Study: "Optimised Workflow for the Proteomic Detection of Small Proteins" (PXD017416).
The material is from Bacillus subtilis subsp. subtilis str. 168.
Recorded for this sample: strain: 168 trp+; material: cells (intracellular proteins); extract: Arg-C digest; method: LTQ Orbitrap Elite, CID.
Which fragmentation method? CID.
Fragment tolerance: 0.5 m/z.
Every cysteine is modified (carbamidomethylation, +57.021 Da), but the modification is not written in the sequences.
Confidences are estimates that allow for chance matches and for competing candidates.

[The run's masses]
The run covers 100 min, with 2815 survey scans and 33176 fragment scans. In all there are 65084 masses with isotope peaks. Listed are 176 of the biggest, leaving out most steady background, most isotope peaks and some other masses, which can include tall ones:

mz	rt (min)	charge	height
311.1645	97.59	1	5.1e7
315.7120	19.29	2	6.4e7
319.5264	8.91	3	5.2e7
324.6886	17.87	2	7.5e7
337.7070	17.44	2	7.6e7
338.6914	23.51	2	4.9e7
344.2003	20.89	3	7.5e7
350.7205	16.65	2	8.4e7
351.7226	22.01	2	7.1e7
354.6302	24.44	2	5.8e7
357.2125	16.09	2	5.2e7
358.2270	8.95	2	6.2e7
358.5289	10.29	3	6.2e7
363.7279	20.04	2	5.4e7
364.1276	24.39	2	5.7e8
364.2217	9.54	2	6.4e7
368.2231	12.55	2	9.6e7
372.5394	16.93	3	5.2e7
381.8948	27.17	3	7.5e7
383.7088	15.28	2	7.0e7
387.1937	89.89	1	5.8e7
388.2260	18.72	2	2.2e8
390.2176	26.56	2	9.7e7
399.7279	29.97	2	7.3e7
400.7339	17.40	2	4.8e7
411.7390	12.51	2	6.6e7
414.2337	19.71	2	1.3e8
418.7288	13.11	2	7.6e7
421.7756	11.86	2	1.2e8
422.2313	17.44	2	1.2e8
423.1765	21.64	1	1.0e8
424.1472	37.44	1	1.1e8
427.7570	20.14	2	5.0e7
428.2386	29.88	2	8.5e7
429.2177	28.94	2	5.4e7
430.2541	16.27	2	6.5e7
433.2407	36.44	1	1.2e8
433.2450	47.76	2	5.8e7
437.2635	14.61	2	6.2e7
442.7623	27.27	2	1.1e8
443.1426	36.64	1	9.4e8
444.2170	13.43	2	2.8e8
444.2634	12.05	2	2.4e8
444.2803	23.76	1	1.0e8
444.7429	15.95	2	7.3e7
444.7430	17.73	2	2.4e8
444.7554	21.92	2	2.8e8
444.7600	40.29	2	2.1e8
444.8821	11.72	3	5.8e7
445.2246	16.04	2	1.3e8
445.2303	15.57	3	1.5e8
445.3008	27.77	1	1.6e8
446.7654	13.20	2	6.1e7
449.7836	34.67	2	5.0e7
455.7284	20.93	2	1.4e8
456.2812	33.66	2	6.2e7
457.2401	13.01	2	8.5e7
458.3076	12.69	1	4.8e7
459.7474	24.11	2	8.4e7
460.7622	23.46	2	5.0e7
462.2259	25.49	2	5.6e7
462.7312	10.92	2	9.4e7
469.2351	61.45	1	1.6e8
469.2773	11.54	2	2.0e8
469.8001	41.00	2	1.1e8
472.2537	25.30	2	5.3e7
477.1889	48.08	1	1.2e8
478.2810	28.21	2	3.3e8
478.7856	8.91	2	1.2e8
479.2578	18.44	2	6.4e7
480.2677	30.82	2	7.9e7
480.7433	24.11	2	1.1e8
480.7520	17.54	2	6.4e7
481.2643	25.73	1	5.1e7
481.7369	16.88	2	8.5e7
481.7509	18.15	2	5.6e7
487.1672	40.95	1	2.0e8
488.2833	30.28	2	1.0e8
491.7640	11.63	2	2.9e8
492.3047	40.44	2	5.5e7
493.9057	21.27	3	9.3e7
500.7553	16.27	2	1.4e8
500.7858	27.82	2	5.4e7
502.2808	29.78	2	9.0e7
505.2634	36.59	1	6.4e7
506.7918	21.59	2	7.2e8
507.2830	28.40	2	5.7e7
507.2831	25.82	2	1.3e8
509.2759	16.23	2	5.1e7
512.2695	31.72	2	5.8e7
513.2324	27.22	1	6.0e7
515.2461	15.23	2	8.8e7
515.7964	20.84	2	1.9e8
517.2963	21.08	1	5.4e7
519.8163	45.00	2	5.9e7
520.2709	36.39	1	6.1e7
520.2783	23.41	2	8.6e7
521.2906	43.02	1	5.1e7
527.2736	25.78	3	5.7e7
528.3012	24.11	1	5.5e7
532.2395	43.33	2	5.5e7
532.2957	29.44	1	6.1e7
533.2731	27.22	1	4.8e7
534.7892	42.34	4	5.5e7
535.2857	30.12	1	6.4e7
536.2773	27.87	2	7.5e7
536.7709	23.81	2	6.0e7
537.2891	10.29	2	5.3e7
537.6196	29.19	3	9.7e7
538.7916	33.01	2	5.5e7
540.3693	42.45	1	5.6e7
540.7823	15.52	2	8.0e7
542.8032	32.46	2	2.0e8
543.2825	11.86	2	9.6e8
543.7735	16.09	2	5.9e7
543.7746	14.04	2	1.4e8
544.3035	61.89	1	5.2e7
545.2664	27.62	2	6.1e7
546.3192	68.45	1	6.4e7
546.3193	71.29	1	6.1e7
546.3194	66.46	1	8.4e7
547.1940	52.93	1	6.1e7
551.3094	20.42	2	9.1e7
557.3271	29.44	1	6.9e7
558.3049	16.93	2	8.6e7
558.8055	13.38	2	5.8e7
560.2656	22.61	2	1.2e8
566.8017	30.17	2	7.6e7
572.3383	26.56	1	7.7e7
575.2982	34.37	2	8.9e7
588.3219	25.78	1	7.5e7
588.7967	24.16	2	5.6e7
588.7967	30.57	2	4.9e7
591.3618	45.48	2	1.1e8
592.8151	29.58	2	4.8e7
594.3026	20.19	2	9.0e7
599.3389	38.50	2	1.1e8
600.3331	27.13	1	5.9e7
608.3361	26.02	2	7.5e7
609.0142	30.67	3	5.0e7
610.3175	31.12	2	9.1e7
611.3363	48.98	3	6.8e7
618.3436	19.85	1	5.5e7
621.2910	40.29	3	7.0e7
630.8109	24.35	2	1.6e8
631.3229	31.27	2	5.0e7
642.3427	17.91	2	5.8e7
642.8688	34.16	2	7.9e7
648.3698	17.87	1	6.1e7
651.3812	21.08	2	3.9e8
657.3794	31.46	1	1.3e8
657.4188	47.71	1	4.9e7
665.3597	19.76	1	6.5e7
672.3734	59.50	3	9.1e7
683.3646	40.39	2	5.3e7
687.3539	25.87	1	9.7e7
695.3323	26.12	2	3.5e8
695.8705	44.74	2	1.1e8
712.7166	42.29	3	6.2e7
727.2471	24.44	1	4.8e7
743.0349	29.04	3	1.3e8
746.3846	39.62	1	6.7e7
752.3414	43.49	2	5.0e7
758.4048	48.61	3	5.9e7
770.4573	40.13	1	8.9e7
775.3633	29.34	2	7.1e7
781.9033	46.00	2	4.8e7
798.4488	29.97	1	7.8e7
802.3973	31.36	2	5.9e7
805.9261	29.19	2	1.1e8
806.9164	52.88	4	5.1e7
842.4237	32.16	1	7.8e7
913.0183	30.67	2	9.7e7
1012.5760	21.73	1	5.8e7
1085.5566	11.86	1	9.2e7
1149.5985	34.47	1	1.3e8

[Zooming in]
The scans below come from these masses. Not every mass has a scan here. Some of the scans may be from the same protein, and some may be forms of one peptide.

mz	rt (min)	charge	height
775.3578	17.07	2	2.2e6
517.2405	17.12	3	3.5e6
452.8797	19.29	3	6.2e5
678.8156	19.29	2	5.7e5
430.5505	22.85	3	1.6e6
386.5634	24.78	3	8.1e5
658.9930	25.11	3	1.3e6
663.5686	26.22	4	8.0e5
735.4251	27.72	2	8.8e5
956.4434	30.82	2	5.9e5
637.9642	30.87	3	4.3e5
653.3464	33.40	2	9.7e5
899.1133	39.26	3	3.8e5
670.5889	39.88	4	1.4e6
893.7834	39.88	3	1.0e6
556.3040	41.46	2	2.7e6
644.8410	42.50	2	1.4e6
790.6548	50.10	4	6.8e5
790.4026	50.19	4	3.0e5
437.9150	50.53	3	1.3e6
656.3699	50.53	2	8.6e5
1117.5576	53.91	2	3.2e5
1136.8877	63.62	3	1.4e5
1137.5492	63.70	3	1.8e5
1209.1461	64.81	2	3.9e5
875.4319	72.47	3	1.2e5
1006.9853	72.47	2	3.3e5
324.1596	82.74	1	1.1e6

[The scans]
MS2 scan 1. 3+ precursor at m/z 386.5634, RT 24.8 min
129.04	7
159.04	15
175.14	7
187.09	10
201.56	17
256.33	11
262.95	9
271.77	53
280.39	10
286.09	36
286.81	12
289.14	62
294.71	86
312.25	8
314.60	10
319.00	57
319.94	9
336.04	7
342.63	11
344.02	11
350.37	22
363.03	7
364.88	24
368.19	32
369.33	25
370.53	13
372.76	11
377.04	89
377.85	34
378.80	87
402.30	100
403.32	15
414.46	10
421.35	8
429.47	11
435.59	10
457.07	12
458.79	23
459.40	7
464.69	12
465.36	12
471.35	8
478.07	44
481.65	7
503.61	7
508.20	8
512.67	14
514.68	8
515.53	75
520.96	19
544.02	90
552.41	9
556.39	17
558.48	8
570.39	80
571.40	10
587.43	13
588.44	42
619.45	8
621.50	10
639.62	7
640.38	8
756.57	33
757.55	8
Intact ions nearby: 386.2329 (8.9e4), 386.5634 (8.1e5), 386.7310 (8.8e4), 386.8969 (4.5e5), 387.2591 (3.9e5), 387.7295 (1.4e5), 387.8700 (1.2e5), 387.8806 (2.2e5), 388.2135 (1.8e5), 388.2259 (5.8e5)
ID: AGIKTVWINR
Estimated confidence: 0.99
Peaks accounted for: y1 +R 175.14; y2 +N 289.14; y3 +I 402.30; y4 +W 588.44; y4 2+ 294.71; y7 2+ +KTV 458.79; y8 2+ +I 515.53; y9 2+ +G 544.02; y9 3+ 363.03; b2 +AG 129.04; b5 +IKT 471.35; b6 2+ +V 286.09; b7 +W 756.57; b7 2+ 378.80; b8 2+ +I 435.59; b6-H2O 552.41; b6 or y4-H2O 570.39; imm(W) 159.04; y3 isotope 403.32; b7 isotope 757.55

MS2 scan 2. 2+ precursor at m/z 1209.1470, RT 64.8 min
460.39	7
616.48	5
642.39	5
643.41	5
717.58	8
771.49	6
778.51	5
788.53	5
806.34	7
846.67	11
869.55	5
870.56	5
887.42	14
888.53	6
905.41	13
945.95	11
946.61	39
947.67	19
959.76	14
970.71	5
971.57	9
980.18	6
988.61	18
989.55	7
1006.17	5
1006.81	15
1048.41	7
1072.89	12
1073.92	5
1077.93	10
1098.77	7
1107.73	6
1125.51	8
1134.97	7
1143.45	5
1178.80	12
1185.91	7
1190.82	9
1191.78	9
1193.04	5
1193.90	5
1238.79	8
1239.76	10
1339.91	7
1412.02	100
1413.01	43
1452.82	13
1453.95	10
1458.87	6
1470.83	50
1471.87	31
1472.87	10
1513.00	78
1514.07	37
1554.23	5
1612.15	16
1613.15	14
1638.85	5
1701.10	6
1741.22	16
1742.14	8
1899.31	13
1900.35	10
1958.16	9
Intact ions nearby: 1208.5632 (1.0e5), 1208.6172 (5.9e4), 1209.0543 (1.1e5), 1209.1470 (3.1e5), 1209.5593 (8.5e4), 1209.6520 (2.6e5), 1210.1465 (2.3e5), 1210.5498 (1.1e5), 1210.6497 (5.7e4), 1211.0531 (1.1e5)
ID: no peptide assigned

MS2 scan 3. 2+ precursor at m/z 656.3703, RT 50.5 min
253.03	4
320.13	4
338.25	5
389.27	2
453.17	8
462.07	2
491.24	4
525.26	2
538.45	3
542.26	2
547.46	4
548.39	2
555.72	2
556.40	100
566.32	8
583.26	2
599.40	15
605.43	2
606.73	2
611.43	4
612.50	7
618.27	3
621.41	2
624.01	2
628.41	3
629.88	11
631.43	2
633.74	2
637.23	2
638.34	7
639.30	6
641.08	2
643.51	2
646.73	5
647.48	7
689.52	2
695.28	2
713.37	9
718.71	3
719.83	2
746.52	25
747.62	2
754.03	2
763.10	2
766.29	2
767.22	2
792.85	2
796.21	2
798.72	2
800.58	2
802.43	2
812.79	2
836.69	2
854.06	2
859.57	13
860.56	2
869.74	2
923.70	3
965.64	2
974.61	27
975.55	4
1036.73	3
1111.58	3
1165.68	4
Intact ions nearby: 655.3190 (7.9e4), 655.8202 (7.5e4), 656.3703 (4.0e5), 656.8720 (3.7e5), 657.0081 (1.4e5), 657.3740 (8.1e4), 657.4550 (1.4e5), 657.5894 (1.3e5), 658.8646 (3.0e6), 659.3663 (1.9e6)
ID: SLHDLFPILEK
Estimated confidence: 0.99
Peaks accounted for: y3 +LEK 389.27; y5 +PI 599.40; y6 +F 746.52; y7 +L 859.57; y8 +D 974.61; y9 +H 1111.58; y9 2+ 556.40; b3 +SLH 338.25; b4 +D 453.17; b5 +L 566.32; b6 +F 713.37; b9 +PIL 1036.73; b10 +E 1165.68; b3-H2O 320.13; precursor-H2O 2+ 647.48; y6 isotope 747.62; y7 isotope 860.56; y8 isotope 975.55

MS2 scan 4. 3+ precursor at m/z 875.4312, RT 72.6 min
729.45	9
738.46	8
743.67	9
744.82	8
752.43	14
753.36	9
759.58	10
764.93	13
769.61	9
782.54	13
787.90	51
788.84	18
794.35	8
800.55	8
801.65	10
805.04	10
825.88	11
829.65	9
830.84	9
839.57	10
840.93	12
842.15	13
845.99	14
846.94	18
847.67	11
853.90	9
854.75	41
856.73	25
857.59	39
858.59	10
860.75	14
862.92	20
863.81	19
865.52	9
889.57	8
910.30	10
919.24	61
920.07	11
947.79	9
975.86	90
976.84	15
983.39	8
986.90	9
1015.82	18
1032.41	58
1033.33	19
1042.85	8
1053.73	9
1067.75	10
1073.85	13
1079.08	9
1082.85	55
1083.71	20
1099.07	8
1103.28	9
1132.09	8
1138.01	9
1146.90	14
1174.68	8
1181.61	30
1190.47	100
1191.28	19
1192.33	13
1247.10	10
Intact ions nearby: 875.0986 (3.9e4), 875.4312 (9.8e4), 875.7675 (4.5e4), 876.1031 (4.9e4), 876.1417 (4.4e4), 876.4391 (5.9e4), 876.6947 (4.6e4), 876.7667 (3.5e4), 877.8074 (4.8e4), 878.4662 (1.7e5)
ID: MLSQTLLEMTEQ(deam)MIEVAEKGADR
Estimated confidence: 0.75
Close rivals: MLSQTLLEMTEQMIEVAEKGADR isolated at M+1 - 0.10
Peaks accounted for, assuming the first: y15 2+ 854.75; y16 2+ +E 919.24; y18 2+ +LL 1032.41; y19 2+ +T 1082.85; y21 2+ +SQ 1190.47; y22 2+ +L 1247.10; y17 2+ or b17 2+ 975.86

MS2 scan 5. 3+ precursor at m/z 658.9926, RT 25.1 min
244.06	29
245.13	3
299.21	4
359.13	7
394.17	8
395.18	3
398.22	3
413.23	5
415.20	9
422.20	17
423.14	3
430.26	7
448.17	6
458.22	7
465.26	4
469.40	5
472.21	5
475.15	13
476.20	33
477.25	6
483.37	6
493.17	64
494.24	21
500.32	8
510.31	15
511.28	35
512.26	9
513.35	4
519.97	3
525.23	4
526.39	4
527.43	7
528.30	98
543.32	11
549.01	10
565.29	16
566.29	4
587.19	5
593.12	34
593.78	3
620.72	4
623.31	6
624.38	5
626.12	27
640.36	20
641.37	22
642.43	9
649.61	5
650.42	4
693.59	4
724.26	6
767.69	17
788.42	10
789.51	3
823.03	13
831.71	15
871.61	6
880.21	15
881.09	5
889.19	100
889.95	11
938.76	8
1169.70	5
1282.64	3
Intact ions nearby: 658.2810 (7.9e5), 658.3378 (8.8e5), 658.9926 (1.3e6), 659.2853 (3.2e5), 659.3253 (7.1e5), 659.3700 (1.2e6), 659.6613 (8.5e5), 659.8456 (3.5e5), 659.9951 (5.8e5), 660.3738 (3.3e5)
ID: VVDQSNHEEMLKYNLR
Estimated confidence: 0.99
Peaks accounted for: y4 565.29; y5 +K 693.59; y7 2+ +ML 469.40; y12 2+ 767.69; y13 2+ +Q 831.71; y14 2+ +D 889.19; y14 3+ 593.12; y15 2+ +V 938.76; b9 2+ 519.97; b11 +ML 1282.64; y6-H2O 788.42; y15 3+ or b6-NH3 626.12; y4 isotope 566.29

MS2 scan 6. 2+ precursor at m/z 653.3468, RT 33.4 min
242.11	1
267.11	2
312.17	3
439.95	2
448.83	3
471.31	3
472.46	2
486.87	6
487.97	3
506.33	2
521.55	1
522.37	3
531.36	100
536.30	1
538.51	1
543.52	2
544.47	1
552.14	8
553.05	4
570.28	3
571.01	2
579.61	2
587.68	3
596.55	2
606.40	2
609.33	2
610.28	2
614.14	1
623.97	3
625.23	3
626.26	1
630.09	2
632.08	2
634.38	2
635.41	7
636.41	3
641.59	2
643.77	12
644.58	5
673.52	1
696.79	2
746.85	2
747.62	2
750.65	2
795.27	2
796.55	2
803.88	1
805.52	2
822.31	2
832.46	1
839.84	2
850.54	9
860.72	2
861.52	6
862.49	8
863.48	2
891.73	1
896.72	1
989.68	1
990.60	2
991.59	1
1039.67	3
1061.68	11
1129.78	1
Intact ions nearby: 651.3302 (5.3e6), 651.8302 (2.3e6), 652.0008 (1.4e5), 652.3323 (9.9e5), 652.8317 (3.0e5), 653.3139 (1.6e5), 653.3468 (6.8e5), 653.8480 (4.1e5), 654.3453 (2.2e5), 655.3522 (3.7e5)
ID: no reliable match

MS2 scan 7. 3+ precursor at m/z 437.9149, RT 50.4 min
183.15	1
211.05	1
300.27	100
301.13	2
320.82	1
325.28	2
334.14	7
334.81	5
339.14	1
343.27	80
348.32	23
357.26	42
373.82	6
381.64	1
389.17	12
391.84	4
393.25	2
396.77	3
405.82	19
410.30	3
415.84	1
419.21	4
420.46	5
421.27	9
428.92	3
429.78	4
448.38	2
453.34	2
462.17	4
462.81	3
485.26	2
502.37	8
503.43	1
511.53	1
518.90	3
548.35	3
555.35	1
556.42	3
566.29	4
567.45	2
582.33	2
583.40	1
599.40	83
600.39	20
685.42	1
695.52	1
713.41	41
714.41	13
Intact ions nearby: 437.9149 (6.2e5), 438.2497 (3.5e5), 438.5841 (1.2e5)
Same neutral mass as scan 3, at another charge and at about the same time. The peaks in common include scan 3's b5, b6, y3, y5 and y9 2+.
ID: SLHDLFPILEK
Estimated confidence: 0.99
Peaks accounted for: y3 +LEK 389.17; y4 +I 502.37; y5 +P 599.40; y5 2+ 300.27; y6 2+ +F 373.82; y9 2+ +HDL 556.42; b5 566.29; b6 +F 713.41; b6 2+ 357.26; b7 2+ +P 405.82; b8 2+ +I 462.17; b9 2+ +L 518.90; y7-H2O 2+ 421.27; b5-H2O 548.35; b6-H2O 2+ 348.32; b7-H2O 2+ 396.77; y4 isotope 503.43; b5 isotope 567.45; y5 isotope 600.39; b6 isotope 714.41

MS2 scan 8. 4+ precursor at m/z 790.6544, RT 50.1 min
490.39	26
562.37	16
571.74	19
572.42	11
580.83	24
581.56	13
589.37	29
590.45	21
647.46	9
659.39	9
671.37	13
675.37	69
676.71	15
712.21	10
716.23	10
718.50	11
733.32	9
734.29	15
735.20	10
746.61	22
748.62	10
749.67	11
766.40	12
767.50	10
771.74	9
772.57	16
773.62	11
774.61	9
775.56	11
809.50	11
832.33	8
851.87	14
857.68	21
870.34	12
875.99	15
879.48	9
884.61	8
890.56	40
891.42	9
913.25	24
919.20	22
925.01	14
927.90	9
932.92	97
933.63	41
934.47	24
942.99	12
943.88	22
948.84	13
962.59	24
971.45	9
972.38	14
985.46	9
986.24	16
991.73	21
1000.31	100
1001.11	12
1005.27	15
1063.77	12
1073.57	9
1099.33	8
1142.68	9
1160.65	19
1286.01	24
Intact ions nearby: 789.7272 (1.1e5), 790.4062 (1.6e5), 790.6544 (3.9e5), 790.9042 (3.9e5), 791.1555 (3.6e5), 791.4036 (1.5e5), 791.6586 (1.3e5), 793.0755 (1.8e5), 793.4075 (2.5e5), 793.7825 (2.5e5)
ID: GEEAFISYPHSPVKVMIIPTDEEVMIAR isolated at M+1
Estimated confidence: 0.99
Peaks accounted for: y4 490.39; y5 +V 589.37; y6 +E 718.50; y8 +DE 962.59; y9 +T 1063.77; y10 +P 1160.65; y17 2+ 971.45; b6 647.46; b7 +S 734.29; b17 2+ 943.88; b18 2+ +I 1000.31; b20 2+ +PT 1099.33; b23 2+ +DEE 1286.01; b24 3+ +V 890.56; b8-H2O 879.48

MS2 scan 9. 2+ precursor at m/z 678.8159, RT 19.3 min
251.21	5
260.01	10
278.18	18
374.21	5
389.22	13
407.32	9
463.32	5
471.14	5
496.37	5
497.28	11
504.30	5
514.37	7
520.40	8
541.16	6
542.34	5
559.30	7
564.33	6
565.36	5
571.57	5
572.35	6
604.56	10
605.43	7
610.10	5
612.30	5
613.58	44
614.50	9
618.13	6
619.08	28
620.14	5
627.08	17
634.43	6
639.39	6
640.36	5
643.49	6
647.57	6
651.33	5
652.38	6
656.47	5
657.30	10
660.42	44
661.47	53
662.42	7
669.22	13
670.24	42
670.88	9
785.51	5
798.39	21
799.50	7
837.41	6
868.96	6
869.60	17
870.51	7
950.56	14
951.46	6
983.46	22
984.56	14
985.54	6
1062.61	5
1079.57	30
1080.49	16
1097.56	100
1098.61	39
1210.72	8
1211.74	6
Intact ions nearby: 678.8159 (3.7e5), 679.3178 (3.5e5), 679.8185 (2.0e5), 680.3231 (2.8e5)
ID: MKNNADYIEMK
Estimated confidence: 0.99
Peaks accounted for: y2 +MK 278.18; y3 +E 407.32; y4 +I 520.40; y6 +DY 798.39; y7 +A 869.60; y8 +N 983.46; y9 +N 1097.56; y10 2+ +K 613.58; b2 +MK 260.01; b3 +N 374.21; b5 +NA 559.30; b7 +DY 837.41; b8 +I 950.56; b9 +E 1079.57; b10 +M 1210.72; y3-H2O 389.22; y10-H2O 2+ 604.56; b4-NH3 471.14; b6-H2O 656.47; b6-NH3 657.30; b9-NH3 1062.61; precursor-H2O 2+ 670.24; y6 isotope 799.50; y7 isotope 870.51; b8 isotope 951.46; y8 isotope 984.56; b9 isotope 1080.49; y9 isotope 1098.61; b10 isotope 1211.74

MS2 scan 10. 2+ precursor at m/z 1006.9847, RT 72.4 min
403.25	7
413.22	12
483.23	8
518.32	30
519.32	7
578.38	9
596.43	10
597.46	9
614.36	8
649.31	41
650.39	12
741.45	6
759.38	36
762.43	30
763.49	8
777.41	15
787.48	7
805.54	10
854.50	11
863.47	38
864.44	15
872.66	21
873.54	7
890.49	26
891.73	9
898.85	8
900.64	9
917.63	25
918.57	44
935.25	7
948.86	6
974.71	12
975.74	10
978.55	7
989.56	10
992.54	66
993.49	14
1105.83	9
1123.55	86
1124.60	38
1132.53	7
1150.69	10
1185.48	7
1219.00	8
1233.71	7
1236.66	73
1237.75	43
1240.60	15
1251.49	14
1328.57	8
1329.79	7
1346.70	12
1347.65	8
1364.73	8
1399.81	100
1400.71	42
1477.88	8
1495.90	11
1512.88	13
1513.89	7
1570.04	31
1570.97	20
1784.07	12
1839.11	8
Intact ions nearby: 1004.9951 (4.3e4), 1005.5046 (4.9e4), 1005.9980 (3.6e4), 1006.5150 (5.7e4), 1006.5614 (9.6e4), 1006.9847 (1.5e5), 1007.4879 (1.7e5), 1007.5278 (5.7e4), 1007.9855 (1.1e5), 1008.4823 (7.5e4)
ID: SEGGLGLYLMETLMDEVR
Estimated confidence: 0.99
Peaks accounted for: y3 +EVR 403.25; y4 +D 518.32; y5 +M 649.31; y6 +L 762.43; y7 +T 863.47; y8 +E 992.54; y9 +M 1123.55; y10 +L 1236.66; y11 +Y 1399.81; y12 +L 1512.88; y13 +G 1570.04; y16 2+ +GGL 898.85; b7 614.36; b8 +Y 777.41; b9 +L 890.49; b11 +ME 1150.69; b12 +T 1251.49; b13 +L 1364.73; b14 +M 1495.90; b6-H2O 483.23; b7-H2O 596.43; b8-H2O 759.38; b11-H2O 1132.53; b12-H2O 1233.71; b13-H2O 1346.70; b14-H2O 1477.88; y4 isotope 519.32; y5 isotope 650.39; y6 isotope 763.49; y7 isotope 864.44; y8 isotope 993.49; y9 isotope 1124.60; y10 isotope 1237.75; b13-H2O isotope 1347.65; y11 isotope 1400.71; y12 isotope 1513.89; y13 isotope 1570.97

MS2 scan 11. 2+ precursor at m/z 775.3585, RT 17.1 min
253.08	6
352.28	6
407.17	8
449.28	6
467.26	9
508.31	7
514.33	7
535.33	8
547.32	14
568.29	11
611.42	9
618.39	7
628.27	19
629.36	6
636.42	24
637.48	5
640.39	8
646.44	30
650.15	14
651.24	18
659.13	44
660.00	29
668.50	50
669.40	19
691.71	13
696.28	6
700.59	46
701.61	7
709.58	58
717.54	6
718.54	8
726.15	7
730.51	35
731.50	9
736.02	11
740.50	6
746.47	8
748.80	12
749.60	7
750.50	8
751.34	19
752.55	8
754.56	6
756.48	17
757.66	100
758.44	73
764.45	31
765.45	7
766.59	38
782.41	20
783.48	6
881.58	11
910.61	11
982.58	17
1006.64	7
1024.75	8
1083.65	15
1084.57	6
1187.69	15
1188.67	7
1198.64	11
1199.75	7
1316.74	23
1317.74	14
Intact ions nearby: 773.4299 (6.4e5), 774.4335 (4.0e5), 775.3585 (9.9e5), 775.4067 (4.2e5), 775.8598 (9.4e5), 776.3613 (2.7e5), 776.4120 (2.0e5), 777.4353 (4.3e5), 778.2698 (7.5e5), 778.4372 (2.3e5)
ID: VDHDTTIKNYETN
Estimated confidence: 0.99
Peaks accounted for: y5 640.39; y7 +IK 881.58; y8 +T 982.58; y9 +T 1083.65; y10 +D 1198.64; y11 2+ +H 668.50; y12 2+ +D 726.15; b3 +VDH 352.28; b4 +D 467.26; b5 +T 568.29; b6 +T 669.40; b7 +I 782.41; b8 +K 910.61; b9 +N 1024.75; b10 +Y 1187.69; b11 +E 1316.74; b11 2+ 659.13; b12 2+ +T 709.58; y4-H2O 508.31; y6-H2O 750.50; y6-NH3 751.34; b4-H2O 449.28; b7-H2O 764.45; b9-H2O 1006.64; a7 754.56; precursor-H2O 2+ 766.59; b7 isotope 783.48; y9 isotope 1084.57; b10 isotope 1188.67; y10 isotope 1199.75

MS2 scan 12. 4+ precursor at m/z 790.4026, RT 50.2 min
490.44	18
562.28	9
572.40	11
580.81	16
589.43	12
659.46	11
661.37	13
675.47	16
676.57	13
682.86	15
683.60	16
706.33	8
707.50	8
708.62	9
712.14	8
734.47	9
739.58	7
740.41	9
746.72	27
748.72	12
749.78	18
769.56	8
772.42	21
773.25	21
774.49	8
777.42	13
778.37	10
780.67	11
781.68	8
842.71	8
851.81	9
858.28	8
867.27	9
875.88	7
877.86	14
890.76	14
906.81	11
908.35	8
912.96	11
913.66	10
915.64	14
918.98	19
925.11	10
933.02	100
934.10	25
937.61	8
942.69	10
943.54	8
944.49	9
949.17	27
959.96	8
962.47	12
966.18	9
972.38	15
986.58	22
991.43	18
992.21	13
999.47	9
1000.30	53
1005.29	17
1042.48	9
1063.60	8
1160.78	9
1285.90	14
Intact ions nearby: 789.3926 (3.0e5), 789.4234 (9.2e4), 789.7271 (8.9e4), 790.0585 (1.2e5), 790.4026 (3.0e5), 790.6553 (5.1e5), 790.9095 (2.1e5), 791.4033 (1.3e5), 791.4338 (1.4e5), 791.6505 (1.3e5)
ID: GEEAFISYPHSPVKVMIIPTDEEVMIAR
Estimated confidence: 0.90
Peaks accounted for: y4 490.44; y5 +V 589.43; y8 +DEE 962.47; y9 +T 1063.60; y23 3+ 875.88; b7 734.47; b18 2+ 1000.30; b23 2+ 1285.90; y8-H2O 944.49; a7 706.33

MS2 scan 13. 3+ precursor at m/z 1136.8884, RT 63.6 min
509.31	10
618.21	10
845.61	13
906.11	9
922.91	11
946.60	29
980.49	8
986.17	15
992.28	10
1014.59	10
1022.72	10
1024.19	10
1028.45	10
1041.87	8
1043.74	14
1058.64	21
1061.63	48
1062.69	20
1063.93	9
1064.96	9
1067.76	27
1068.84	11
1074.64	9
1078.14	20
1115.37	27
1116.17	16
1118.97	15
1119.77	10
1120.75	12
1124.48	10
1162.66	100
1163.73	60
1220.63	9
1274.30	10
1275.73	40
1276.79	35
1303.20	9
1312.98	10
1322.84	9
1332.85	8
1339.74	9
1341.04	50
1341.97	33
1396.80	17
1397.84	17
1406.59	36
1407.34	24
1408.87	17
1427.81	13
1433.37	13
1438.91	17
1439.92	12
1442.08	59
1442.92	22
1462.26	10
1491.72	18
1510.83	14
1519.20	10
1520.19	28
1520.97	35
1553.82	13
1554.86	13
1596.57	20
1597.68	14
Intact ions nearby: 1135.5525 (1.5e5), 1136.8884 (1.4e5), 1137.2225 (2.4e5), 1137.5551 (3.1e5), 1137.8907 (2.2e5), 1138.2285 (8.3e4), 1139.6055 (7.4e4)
ID: EAGLGVAMGNAQDIVKETADYITDTNIEDGVAK
Estimated confidence: 0.99
Peaks accounted for: y8 845.61; y9 +T 946.60; y10 +D 1061.63; y11 +T 1162.66; y12 +I 1275.73; y13 +Y 1438.91; y14 +D 1553.82; y18 2+ 992.28; y19 2+ +V 1041.87; y25 2+ 1341.04; y26 2+ +M 1406.59; y27 2+ +A 1442.08; b20 2+ 986.17; b21 2+ +Y 1067.76; b22 2+ +I 1124.48; b26 2+ 1339.74; b31 2+ 1596.57; b6-H2O 509.31; b15-H2O 1408.87; b21-H2O 2+ 1058.64; b22-H2O 2+ 1115.37; y10 isotope 1062.69; y11 isotope 1163.73; y12 isotope 1276.79; y13 isotope 1439.92

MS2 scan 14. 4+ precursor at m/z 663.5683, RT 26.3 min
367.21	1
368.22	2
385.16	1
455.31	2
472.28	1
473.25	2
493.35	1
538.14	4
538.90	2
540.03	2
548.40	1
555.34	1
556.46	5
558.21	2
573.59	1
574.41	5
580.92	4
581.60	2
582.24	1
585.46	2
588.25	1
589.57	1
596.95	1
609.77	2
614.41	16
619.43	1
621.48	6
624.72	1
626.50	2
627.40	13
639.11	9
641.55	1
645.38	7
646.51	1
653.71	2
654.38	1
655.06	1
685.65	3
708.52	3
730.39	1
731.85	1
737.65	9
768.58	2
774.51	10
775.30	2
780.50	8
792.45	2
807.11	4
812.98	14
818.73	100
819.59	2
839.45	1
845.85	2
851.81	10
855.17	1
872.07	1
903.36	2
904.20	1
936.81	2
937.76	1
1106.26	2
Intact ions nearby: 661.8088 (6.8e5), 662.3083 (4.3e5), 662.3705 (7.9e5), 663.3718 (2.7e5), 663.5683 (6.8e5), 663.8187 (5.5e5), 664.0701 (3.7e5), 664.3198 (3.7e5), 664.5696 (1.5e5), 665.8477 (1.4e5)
ID: VVDQSNHEEMLKYNLRDNYAGR
Estimated confidence: 0.98
Peaks accounted for: y10 2+ 621.48; y15 2+ 936.81; y17 3+ +NH 708.52; y18 3+ +S 737.65; y20 3+ +DQ 818.73; b7 780.50; y19-NH3 3+ or y19-H2O 3+ 774.51

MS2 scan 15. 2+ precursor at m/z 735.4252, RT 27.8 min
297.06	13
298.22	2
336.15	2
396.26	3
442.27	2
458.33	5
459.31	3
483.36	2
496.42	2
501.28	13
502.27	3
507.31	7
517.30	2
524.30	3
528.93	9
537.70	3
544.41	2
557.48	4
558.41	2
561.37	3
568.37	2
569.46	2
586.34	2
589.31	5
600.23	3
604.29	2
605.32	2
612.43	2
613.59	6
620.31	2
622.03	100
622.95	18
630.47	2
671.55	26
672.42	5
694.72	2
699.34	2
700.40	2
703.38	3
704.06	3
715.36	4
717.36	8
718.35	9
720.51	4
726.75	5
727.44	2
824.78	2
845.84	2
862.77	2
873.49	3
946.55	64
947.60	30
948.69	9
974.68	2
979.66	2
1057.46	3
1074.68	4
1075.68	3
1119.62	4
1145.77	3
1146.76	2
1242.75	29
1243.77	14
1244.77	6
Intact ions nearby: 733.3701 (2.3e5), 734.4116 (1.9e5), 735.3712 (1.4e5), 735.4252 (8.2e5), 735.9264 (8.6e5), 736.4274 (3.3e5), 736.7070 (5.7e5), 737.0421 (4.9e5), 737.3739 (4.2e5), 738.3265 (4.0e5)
ID: KVPAQPEYVGIIR
Estimated confidence: 0.99
Peaks accounted for: y4 458.33; y5 +V 557.48; y6 +Y 720.51; y8 +PE 946.55; y9 +Q 1074.68; y10 +A 1145.77; y11 +P 1242.75; y11 2+ 622.03; y12 2+ +V 671.55; b4 396.26; b5 +Q 524.30; y6-NH3 703.38; y9-H2O 2+ 528.93; b5-NH3 507.31; y8 isotope 947.60; y9 isotope 1075.68; y10 isotope 1146.76; y11 isotope 1243.77

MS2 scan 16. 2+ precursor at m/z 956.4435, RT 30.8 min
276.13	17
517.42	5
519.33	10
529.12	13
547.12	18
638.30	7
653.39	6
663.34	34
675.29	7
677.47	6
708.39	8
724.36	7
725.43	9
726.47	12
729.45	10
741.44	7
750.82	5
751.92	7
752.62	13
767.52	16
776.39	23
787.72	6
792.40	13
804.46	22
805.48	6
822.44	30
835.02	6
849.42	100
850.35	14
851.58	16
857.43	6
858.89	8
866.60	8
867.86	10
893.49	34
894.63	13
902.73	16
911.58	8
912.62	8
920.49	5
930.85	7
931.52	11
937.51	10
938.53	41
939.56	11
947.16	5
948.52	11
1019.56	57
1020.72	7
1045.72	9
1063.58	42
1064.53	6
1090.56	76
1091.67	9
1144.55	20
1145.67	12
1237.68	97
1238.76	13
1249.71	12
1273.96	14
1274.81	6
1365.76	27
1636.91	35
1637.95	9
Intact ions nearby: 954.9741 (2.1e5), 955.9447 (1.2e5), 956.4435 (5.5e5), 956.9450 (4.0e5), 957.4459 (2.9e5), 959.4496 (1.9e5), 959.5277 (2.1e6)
ID: SGSEWKFAAVGEGTNDTR
Estimated confidence: 0.99
Peaks accounted for: y2 +TR 276.13; y6 663.34; y7 +E 792.40; y8 +G 849.42; y9 +V 948.52; y10 +A 1019.56; y11 +A 1090.56; y12 +F 1237.68; y13 +K 1365.76; y14 2+ +W 776.39; b5 547.12; b6 +K 675.29; b7 +F 822.44; b8 +A 893.49; b10 +AV 1063.58; b12 +GE 1249.71; b16 1636.91; y9-NH3 931.52; y14-H2O 2+ 767.52; b5-H2O 529.12; b7-H2O 804.46; a5 519.33; y8 isotope 850.35; b8 isotope 894.63; y10 isotope 1020.72; b10 isotope 1064.53; y11 isotope 1091.67; y12 isotope 1238.76; b16 isotope 1637.95

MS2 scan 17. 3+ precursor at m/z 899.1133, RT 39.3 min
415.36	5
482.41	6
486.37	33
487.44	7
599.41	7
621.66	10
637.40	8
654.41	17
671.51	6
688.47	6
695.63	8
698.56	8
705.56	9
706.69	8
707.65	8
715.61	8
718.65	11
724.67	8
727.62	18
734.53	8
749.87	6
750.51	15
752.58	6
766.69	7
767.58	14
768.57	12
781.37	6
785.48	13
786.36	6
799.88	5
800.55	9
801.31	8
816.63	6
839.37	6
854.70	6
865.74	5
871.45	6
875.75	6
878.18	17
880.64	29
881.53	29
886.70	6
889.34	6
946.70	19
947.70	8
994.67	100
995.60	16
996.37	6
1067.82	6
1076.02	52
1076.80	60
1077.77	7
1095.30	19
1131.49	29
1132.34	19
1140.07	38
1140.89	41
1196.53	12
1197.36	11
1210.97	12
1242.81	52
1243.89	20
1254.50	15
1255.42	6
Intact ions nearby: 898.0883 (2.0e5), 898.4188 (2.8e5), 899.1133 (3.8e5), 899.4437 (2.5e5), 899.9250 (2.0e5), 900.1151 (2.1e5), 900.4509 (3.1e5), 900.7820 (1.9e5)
Compared with scan 15, this peptide measures about 1225.48 Da heavier. The peaks in common include that scan's y8, y11 and y12 2+.
ID: M(ox)KNNADYIEMKVPAQPEYVGIIR
Estimated confidence: 0.70
Peaks accounted for: y8 946.70; y11 +PAQ 1242.81; y12 2+ +V 671.51; y15 2+ +EMK 865.74; y21 2+ 1210.97; b12 2+ 727.62; b15 2+ +PAQ 875.75; y17-H2O 2+ 994.67; b4-H2O 486.37; b12-H2O 2+ 718.65; b4-H2O isotope 487.44; y8 isotope 947.70; y11 isotope 1243.89

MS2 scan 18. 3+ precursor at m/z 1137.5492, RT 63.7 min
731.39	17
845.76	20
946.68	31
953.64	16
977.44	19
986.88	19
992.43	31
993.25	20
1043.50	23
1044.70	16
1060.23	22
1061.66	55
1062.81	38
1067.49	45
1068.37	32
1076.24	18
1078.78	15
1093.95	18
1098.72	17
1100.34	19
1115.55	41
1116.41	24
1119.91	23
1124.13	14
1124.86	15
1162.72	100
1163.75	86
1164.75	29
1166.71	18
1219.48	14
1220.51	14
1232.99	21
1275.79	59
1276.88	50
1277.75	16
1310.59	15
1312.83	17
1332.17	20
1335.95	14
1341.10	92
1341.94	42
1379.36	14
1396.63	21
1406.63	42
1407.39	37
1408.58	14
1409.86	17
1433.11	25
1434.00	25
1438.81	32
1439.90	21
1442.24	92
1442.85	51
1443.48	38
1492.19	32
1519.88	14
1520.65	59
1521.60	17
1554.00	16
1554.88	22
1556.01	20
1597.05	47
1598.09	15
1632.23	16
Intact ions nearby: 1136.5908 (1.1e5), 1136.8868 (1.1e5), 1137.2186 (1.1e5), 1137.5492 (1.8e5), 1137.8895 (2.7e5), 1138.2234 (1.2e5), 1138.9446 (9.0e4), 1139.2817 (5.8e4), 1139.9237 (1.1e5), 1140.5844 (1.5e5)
ID: EAGLGVAMGNAQDIVKETADYITDTN(deam)IEDGVAK isolated at M+1
Estimated confidence: 0.50
Close rivals: EAGLGVAMGN(deam)AQDIVKETADYITDTNIEDGVAK isolated at M+1 - 0.35
Peaks accounted for, assuming the first: y7 731.39; y14 1554.88; y18 2+ 992.43; y20 2+ +IV 1098.72; y22 2+ +QD 1220.51; y24 2+ +NA 1312.83; y26 2+ +MG 1406.63; y27 2+ +A 1442.24; y28 2+ +V 1492.19; y29 2+ +G 1520.65; b21 2+ 1067.49; b22 2+ +I 1124.13; b31 2+ 1597.05; b11-H2O 953.64; b15-NH3 1409.86; y14 isotope 1556.01

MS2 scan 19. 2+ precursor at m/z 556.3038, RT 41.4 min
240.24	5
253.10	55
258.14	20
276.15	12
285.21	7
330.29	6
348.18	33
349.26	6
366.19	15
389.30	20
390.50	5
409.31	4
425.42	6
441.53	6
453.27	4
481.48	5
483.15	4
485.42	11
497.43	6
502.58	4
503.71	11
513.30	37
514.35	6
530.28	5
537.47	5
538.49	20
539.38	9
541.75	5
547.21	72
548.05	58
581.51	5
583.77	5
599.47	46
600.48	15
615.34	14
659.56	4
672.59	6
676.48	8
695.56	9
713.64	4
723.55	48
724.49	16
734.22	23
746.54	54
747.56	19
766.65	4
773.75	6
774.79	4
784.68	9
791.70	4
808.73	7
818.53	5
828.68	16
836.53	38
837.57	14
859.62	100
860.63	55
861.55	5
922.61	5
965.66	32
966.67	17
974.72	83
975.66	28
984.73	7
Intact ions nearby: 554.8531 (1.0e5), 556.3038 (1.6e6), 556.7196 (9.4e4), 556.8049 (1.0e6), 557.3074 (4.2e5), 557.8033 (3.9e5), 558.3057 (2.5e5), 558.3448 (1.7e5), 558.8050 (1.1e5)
Against scan 7, this peptide measures about 200.13 Da lighter. Recurring here: scan 7's y3 and y5. Shifted by that mass: that scan's b5 to 366.19 (b3 here), b6 to 513.30 (b4 here).
ID: HDLFPILEK
Estimated confidence: 0.90
Peaks accounted for: y2 +EK 276.15; y3 +L 389.30; y5 +PI 599.47; y6 +F 746.54; y7 +L 859.62; y8 +D 974.72; b2 +HD 253.10; b3 +L 366.19; b4 +F 513.30; b6 +PI 723.55; b7 +L 836.53; b8 +E 965.66; y2-H2O 258.14; y4-NH3 485.42; y5-H2O 581.51; b3-H2O 348.18; b7-H2O 818.53; precursor-H2O 2+ 547.21; y3 isotope 390.50; b4 isotope 514.35; y5 isotope 600.48; b6 isotope 724.49; y6 isotope 747.56; b7 isotope 837.57; y7 isotope 860.63; b8 isotope 966.67; y8 isotope 975.66

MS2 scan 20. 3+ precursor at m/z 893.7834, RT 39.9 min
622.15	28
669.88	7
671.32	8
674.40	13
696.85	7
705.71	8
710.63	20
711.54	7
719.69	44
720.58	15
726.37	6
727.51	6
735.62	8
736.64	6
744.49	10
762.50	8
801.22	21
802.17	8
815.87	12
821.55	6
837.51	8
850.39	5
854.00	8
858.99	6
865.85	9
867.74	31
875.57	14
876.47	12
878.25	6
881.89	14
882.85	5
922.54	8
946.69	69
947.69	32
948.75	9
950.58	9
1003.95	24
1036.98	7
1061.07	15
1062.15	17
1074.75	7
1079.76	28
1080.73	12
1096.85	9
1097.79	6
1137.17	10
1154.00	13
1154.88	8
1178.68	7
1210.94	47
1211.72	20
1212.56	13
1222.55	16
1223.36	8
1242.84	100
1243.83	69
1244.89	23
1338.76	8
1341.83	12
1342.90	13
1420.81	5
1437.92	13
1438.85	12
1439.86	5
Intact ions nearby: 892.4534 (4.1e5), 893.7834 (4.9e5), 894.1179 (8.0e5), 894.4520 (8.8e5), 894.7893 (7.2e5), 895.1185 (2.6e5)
Compared with scan 15, this peptide measures about 1209.49 Da heavier. Recurring here: scan 15's y6, y8, y9, y11 and y11 2+.
ID: MKNNADYIEMKVPAQPEYVGIIR
Estimated confidence: 0.99
Peaks accounted for: y6 720.58; y8 +PE 946.69; y9 +Q 1074.75; y11 +PA 1242.84; y11 2+ 622.15; y12 +V 1341.83; y13 2+ +K 735.62; y14 2+ +M 801.22; y15 2+ +E 865.85; y17 2+ +YI 1003.95; y18 2+ +D 1061.07; y19 2+ +A 1096.85; y20 2+ +N 1154.00; y21 2+ +N 1210.94; b6 674.40; b7 +Y 837.51; b8 +I 950.58; b9 +E 1079.76; b11 +MK 1338.76; b12 +V 1437.92; b12 2+ 719.69; b15 2+ +PAQ 867.74; b18 2+ +PEY 1062.15; b12-NH3 1420.81; b12-H2O 2+ 710.63; y8 isotope 947.69; b9 isotope 1080.73; y11 isotope 1243.83; b12 isotope 1438.85

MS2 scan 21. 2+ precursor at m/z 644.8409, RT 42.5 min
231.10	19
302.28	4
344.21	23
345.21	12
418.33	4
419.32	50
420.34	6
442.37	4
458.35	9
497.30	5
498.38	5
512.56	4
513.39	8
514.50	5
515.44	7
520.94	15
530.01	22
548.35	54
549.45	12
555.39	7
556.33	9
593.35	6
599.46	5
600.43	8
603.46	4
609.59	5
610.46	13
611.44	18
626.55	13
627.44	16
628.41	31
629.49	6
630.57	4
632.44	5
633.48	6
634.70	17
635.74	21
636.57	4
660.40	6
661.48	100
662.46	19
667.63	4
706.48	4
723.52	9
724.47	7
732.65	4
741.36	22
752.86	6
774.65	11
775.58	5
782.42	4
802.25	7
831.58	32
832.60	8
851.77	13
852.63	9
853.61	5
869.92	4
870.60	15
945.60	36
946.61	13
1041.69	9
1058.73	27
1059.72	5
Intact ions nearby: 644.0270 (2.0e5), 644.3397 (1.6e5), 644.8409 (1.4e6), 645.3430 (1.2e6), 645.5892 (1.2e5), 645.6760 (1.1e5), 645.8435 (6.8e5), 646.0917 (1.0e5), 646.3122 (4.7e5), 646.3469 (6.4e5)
ID: TEINGIIEPFR
Estimated confidence: 0.90
Peaks accounted for: y3 +PFR 419.32; y4 +E 548.35; y5 +I 661.48; y6 +I 774.65; y7 +G 831.58; y8 +N 945.60; y9 +I 1058.73; y9 2+ 530.01; b2 +TE 231.10; b3 +I 344.21; b4 +N 458.35; b5 +G 515.44; b6 +I 628.41; b7 +I 741.36; b8 +E 870.60; y9-NH3 1041.69; y9-H2O 2+ 520.94; b5-H2O 497.30; b6-H2O 610.46; b6-NH3 611.44; b7-H2O 723.52; a6 600.43; precursor-H2O 2+ 635.74; y3 isotope 420.34; y4 isotope 549.45; b6 isotope 629.49; y5 isotope 662.46; y6 isotope 775.58; y7 isotope 832.60; y8 isotope 946.61; y9 isotope 1059.72

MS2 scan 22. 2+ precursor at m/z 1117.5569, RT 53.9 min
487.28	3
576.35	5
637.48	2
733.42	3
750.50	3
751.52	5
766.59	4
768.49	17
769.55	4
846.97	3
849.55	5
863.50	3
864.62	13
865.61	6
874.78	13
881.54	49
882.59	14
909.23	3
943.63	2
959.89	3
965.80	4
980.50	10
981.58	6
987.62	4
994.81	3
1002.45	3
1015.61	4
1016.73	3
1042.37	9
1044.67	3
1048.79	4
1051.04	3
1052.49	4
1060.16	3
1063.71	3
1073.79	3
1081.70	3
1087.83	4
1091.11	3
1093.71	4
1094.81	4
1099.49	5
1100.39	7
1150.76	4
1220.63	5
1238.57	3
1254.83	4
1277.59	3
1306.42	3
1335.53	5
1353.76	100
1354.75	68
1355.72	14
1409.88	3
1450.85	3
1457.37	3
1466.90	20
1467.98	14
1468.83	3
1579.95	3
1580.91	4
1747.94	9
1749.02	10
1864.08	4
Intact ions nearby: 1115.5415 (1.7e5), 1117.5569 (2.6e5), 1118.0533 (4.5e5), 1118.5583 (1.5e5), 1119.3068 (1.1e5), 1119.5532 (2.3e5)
ID: SGNIDPALIPYIMEKTGQTAD
Estimated confidence: 0.99
Peaks accounted for: y8 849.55; y9 +M 980.50; y10 +I 1093.71; y12 +PY 1353.76; y13 +I 1466.90; y14 +L 1579.95; y16 +PA 1747.94; y16 2+ 874.78; b5 487.28; b8 +PAL 768.49; b9 +I 881.54; b12 +PYI 1254.83; y11-H2O 1238.57; b7-H2O 637.48; b8-H2O 750.50; b8-NH3 751.52; b9-H2O 863.50; b9-NH3 864.62; b20-H2O 2+ 1042.37; b8 isotope 769.55; b9-NH3 isotope 865.61; b9 isotope 882.59; y9 isotope 981.58; y12 isotope 1354.75; y13 isotope 1467.98; y14 isotope 1580.91; y16 isotope 1749.02

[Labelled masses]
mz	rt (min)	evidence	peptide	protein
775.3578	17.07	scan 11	VDHDTTIKNYETN	rsbW
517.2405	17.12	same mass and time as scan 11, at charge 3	VDHDTTIKNYETN	rsbW
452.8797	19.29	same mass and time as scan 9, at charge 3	MKNNADYIEMK	rsbW
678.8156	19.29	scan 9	MKNNADYIEMK	rsbW
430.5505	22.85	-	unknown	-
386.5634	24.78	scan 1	AGIKTVWINR	serB
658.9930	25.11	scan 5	VVDQSNHEEMLKYNLR	yceC
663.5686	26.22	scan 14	VVDQSNHEEMLKYNLRDNYAGR	yceC
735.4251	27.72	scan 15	KVPAQPEYVGIIR	rsbW
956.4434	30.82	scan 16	SGSEWKFAAVGEGTNDTR	yceC
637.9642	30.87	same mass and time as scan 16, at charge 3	SGSEWKFAAVGEGTNDTR	yceC
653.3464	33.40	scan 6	unknown	-
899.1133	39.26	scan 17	M(ox)KNNADYIEMKVPAQPEYVGIIR (uncertain)	rsbW, if the peptide is right
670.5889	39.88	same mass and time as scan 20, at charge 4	MKNNADYIEMKVPAQPEYVGIIR	rsbW
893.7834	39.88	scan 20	MKNNADYIEMKVPAQPEYVGIIR	rsbW
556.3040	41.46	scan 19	HDLFPILEK	serB
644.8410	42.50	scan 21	TEINGIIEPFR	ilvH
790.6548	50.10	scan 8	GEEAFISYPHSPVKVMIIPTDEEVMIAR isolated at M+1	ackA
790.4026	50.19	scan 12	GEEAFISYPHSPVKVMIIPTDEEVMIAR	ackA
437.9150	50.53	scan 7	SLHDLFPILEK	serB
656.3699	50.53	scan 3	SLHDLFPILEK	serB
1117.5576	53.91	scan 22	SGNIDPALIPYIMEKTGQTAD	ackA
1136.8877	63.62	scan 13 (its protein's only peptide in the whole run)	EAGLGVAMGNAQDIVKETADYITDTNIEDGVAK	ycsE (rests on one peptide)
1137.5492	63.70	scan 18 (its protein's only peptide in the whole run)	EAGLGVAMGNAQDIVKETADYITDTN(deam)IEDGVAK isolated at M+1 (uncertain)	ycsE (rests on one peptide)
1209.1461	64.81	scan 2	unknown	-
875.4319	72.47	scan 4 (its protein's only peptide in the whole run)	MLSQTLLEMTEQ(deam)MIEVAEKGADR (modification uncertain)	yppE (rests on one peptide)
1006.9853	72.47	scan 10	SEGGLGLYLMETLMDEVR	rsbW
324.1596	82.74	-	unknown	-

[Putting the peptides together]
- Scans 1, 3, 7 and 19: 3 peptides of Phosphoserine phosphatase (serB, P94512). These scans cover residues 224-233 and 250-260 of its 260 residues.
- Scans 5, 14 and 16: 3 peptides of Stress response protein SCP2 (yceC, P81100). These scans cover residues 141-162 and 173-190 of its 199 residues.
- Scans 8, 12 and 22: 2 peptides of Acetate kinase (ackA, P37877). These scans cover residues 240-260 and 361-388 of its 395 residues.
- Scans 9, 10, 11, 15 and 20: 5 peptides of Serine-protein kinase RsbW (rsbW, P17904). These scans cover residues 1-23, 111-128 and 148-160 of its 160 residues. Scan 17 may belong here too.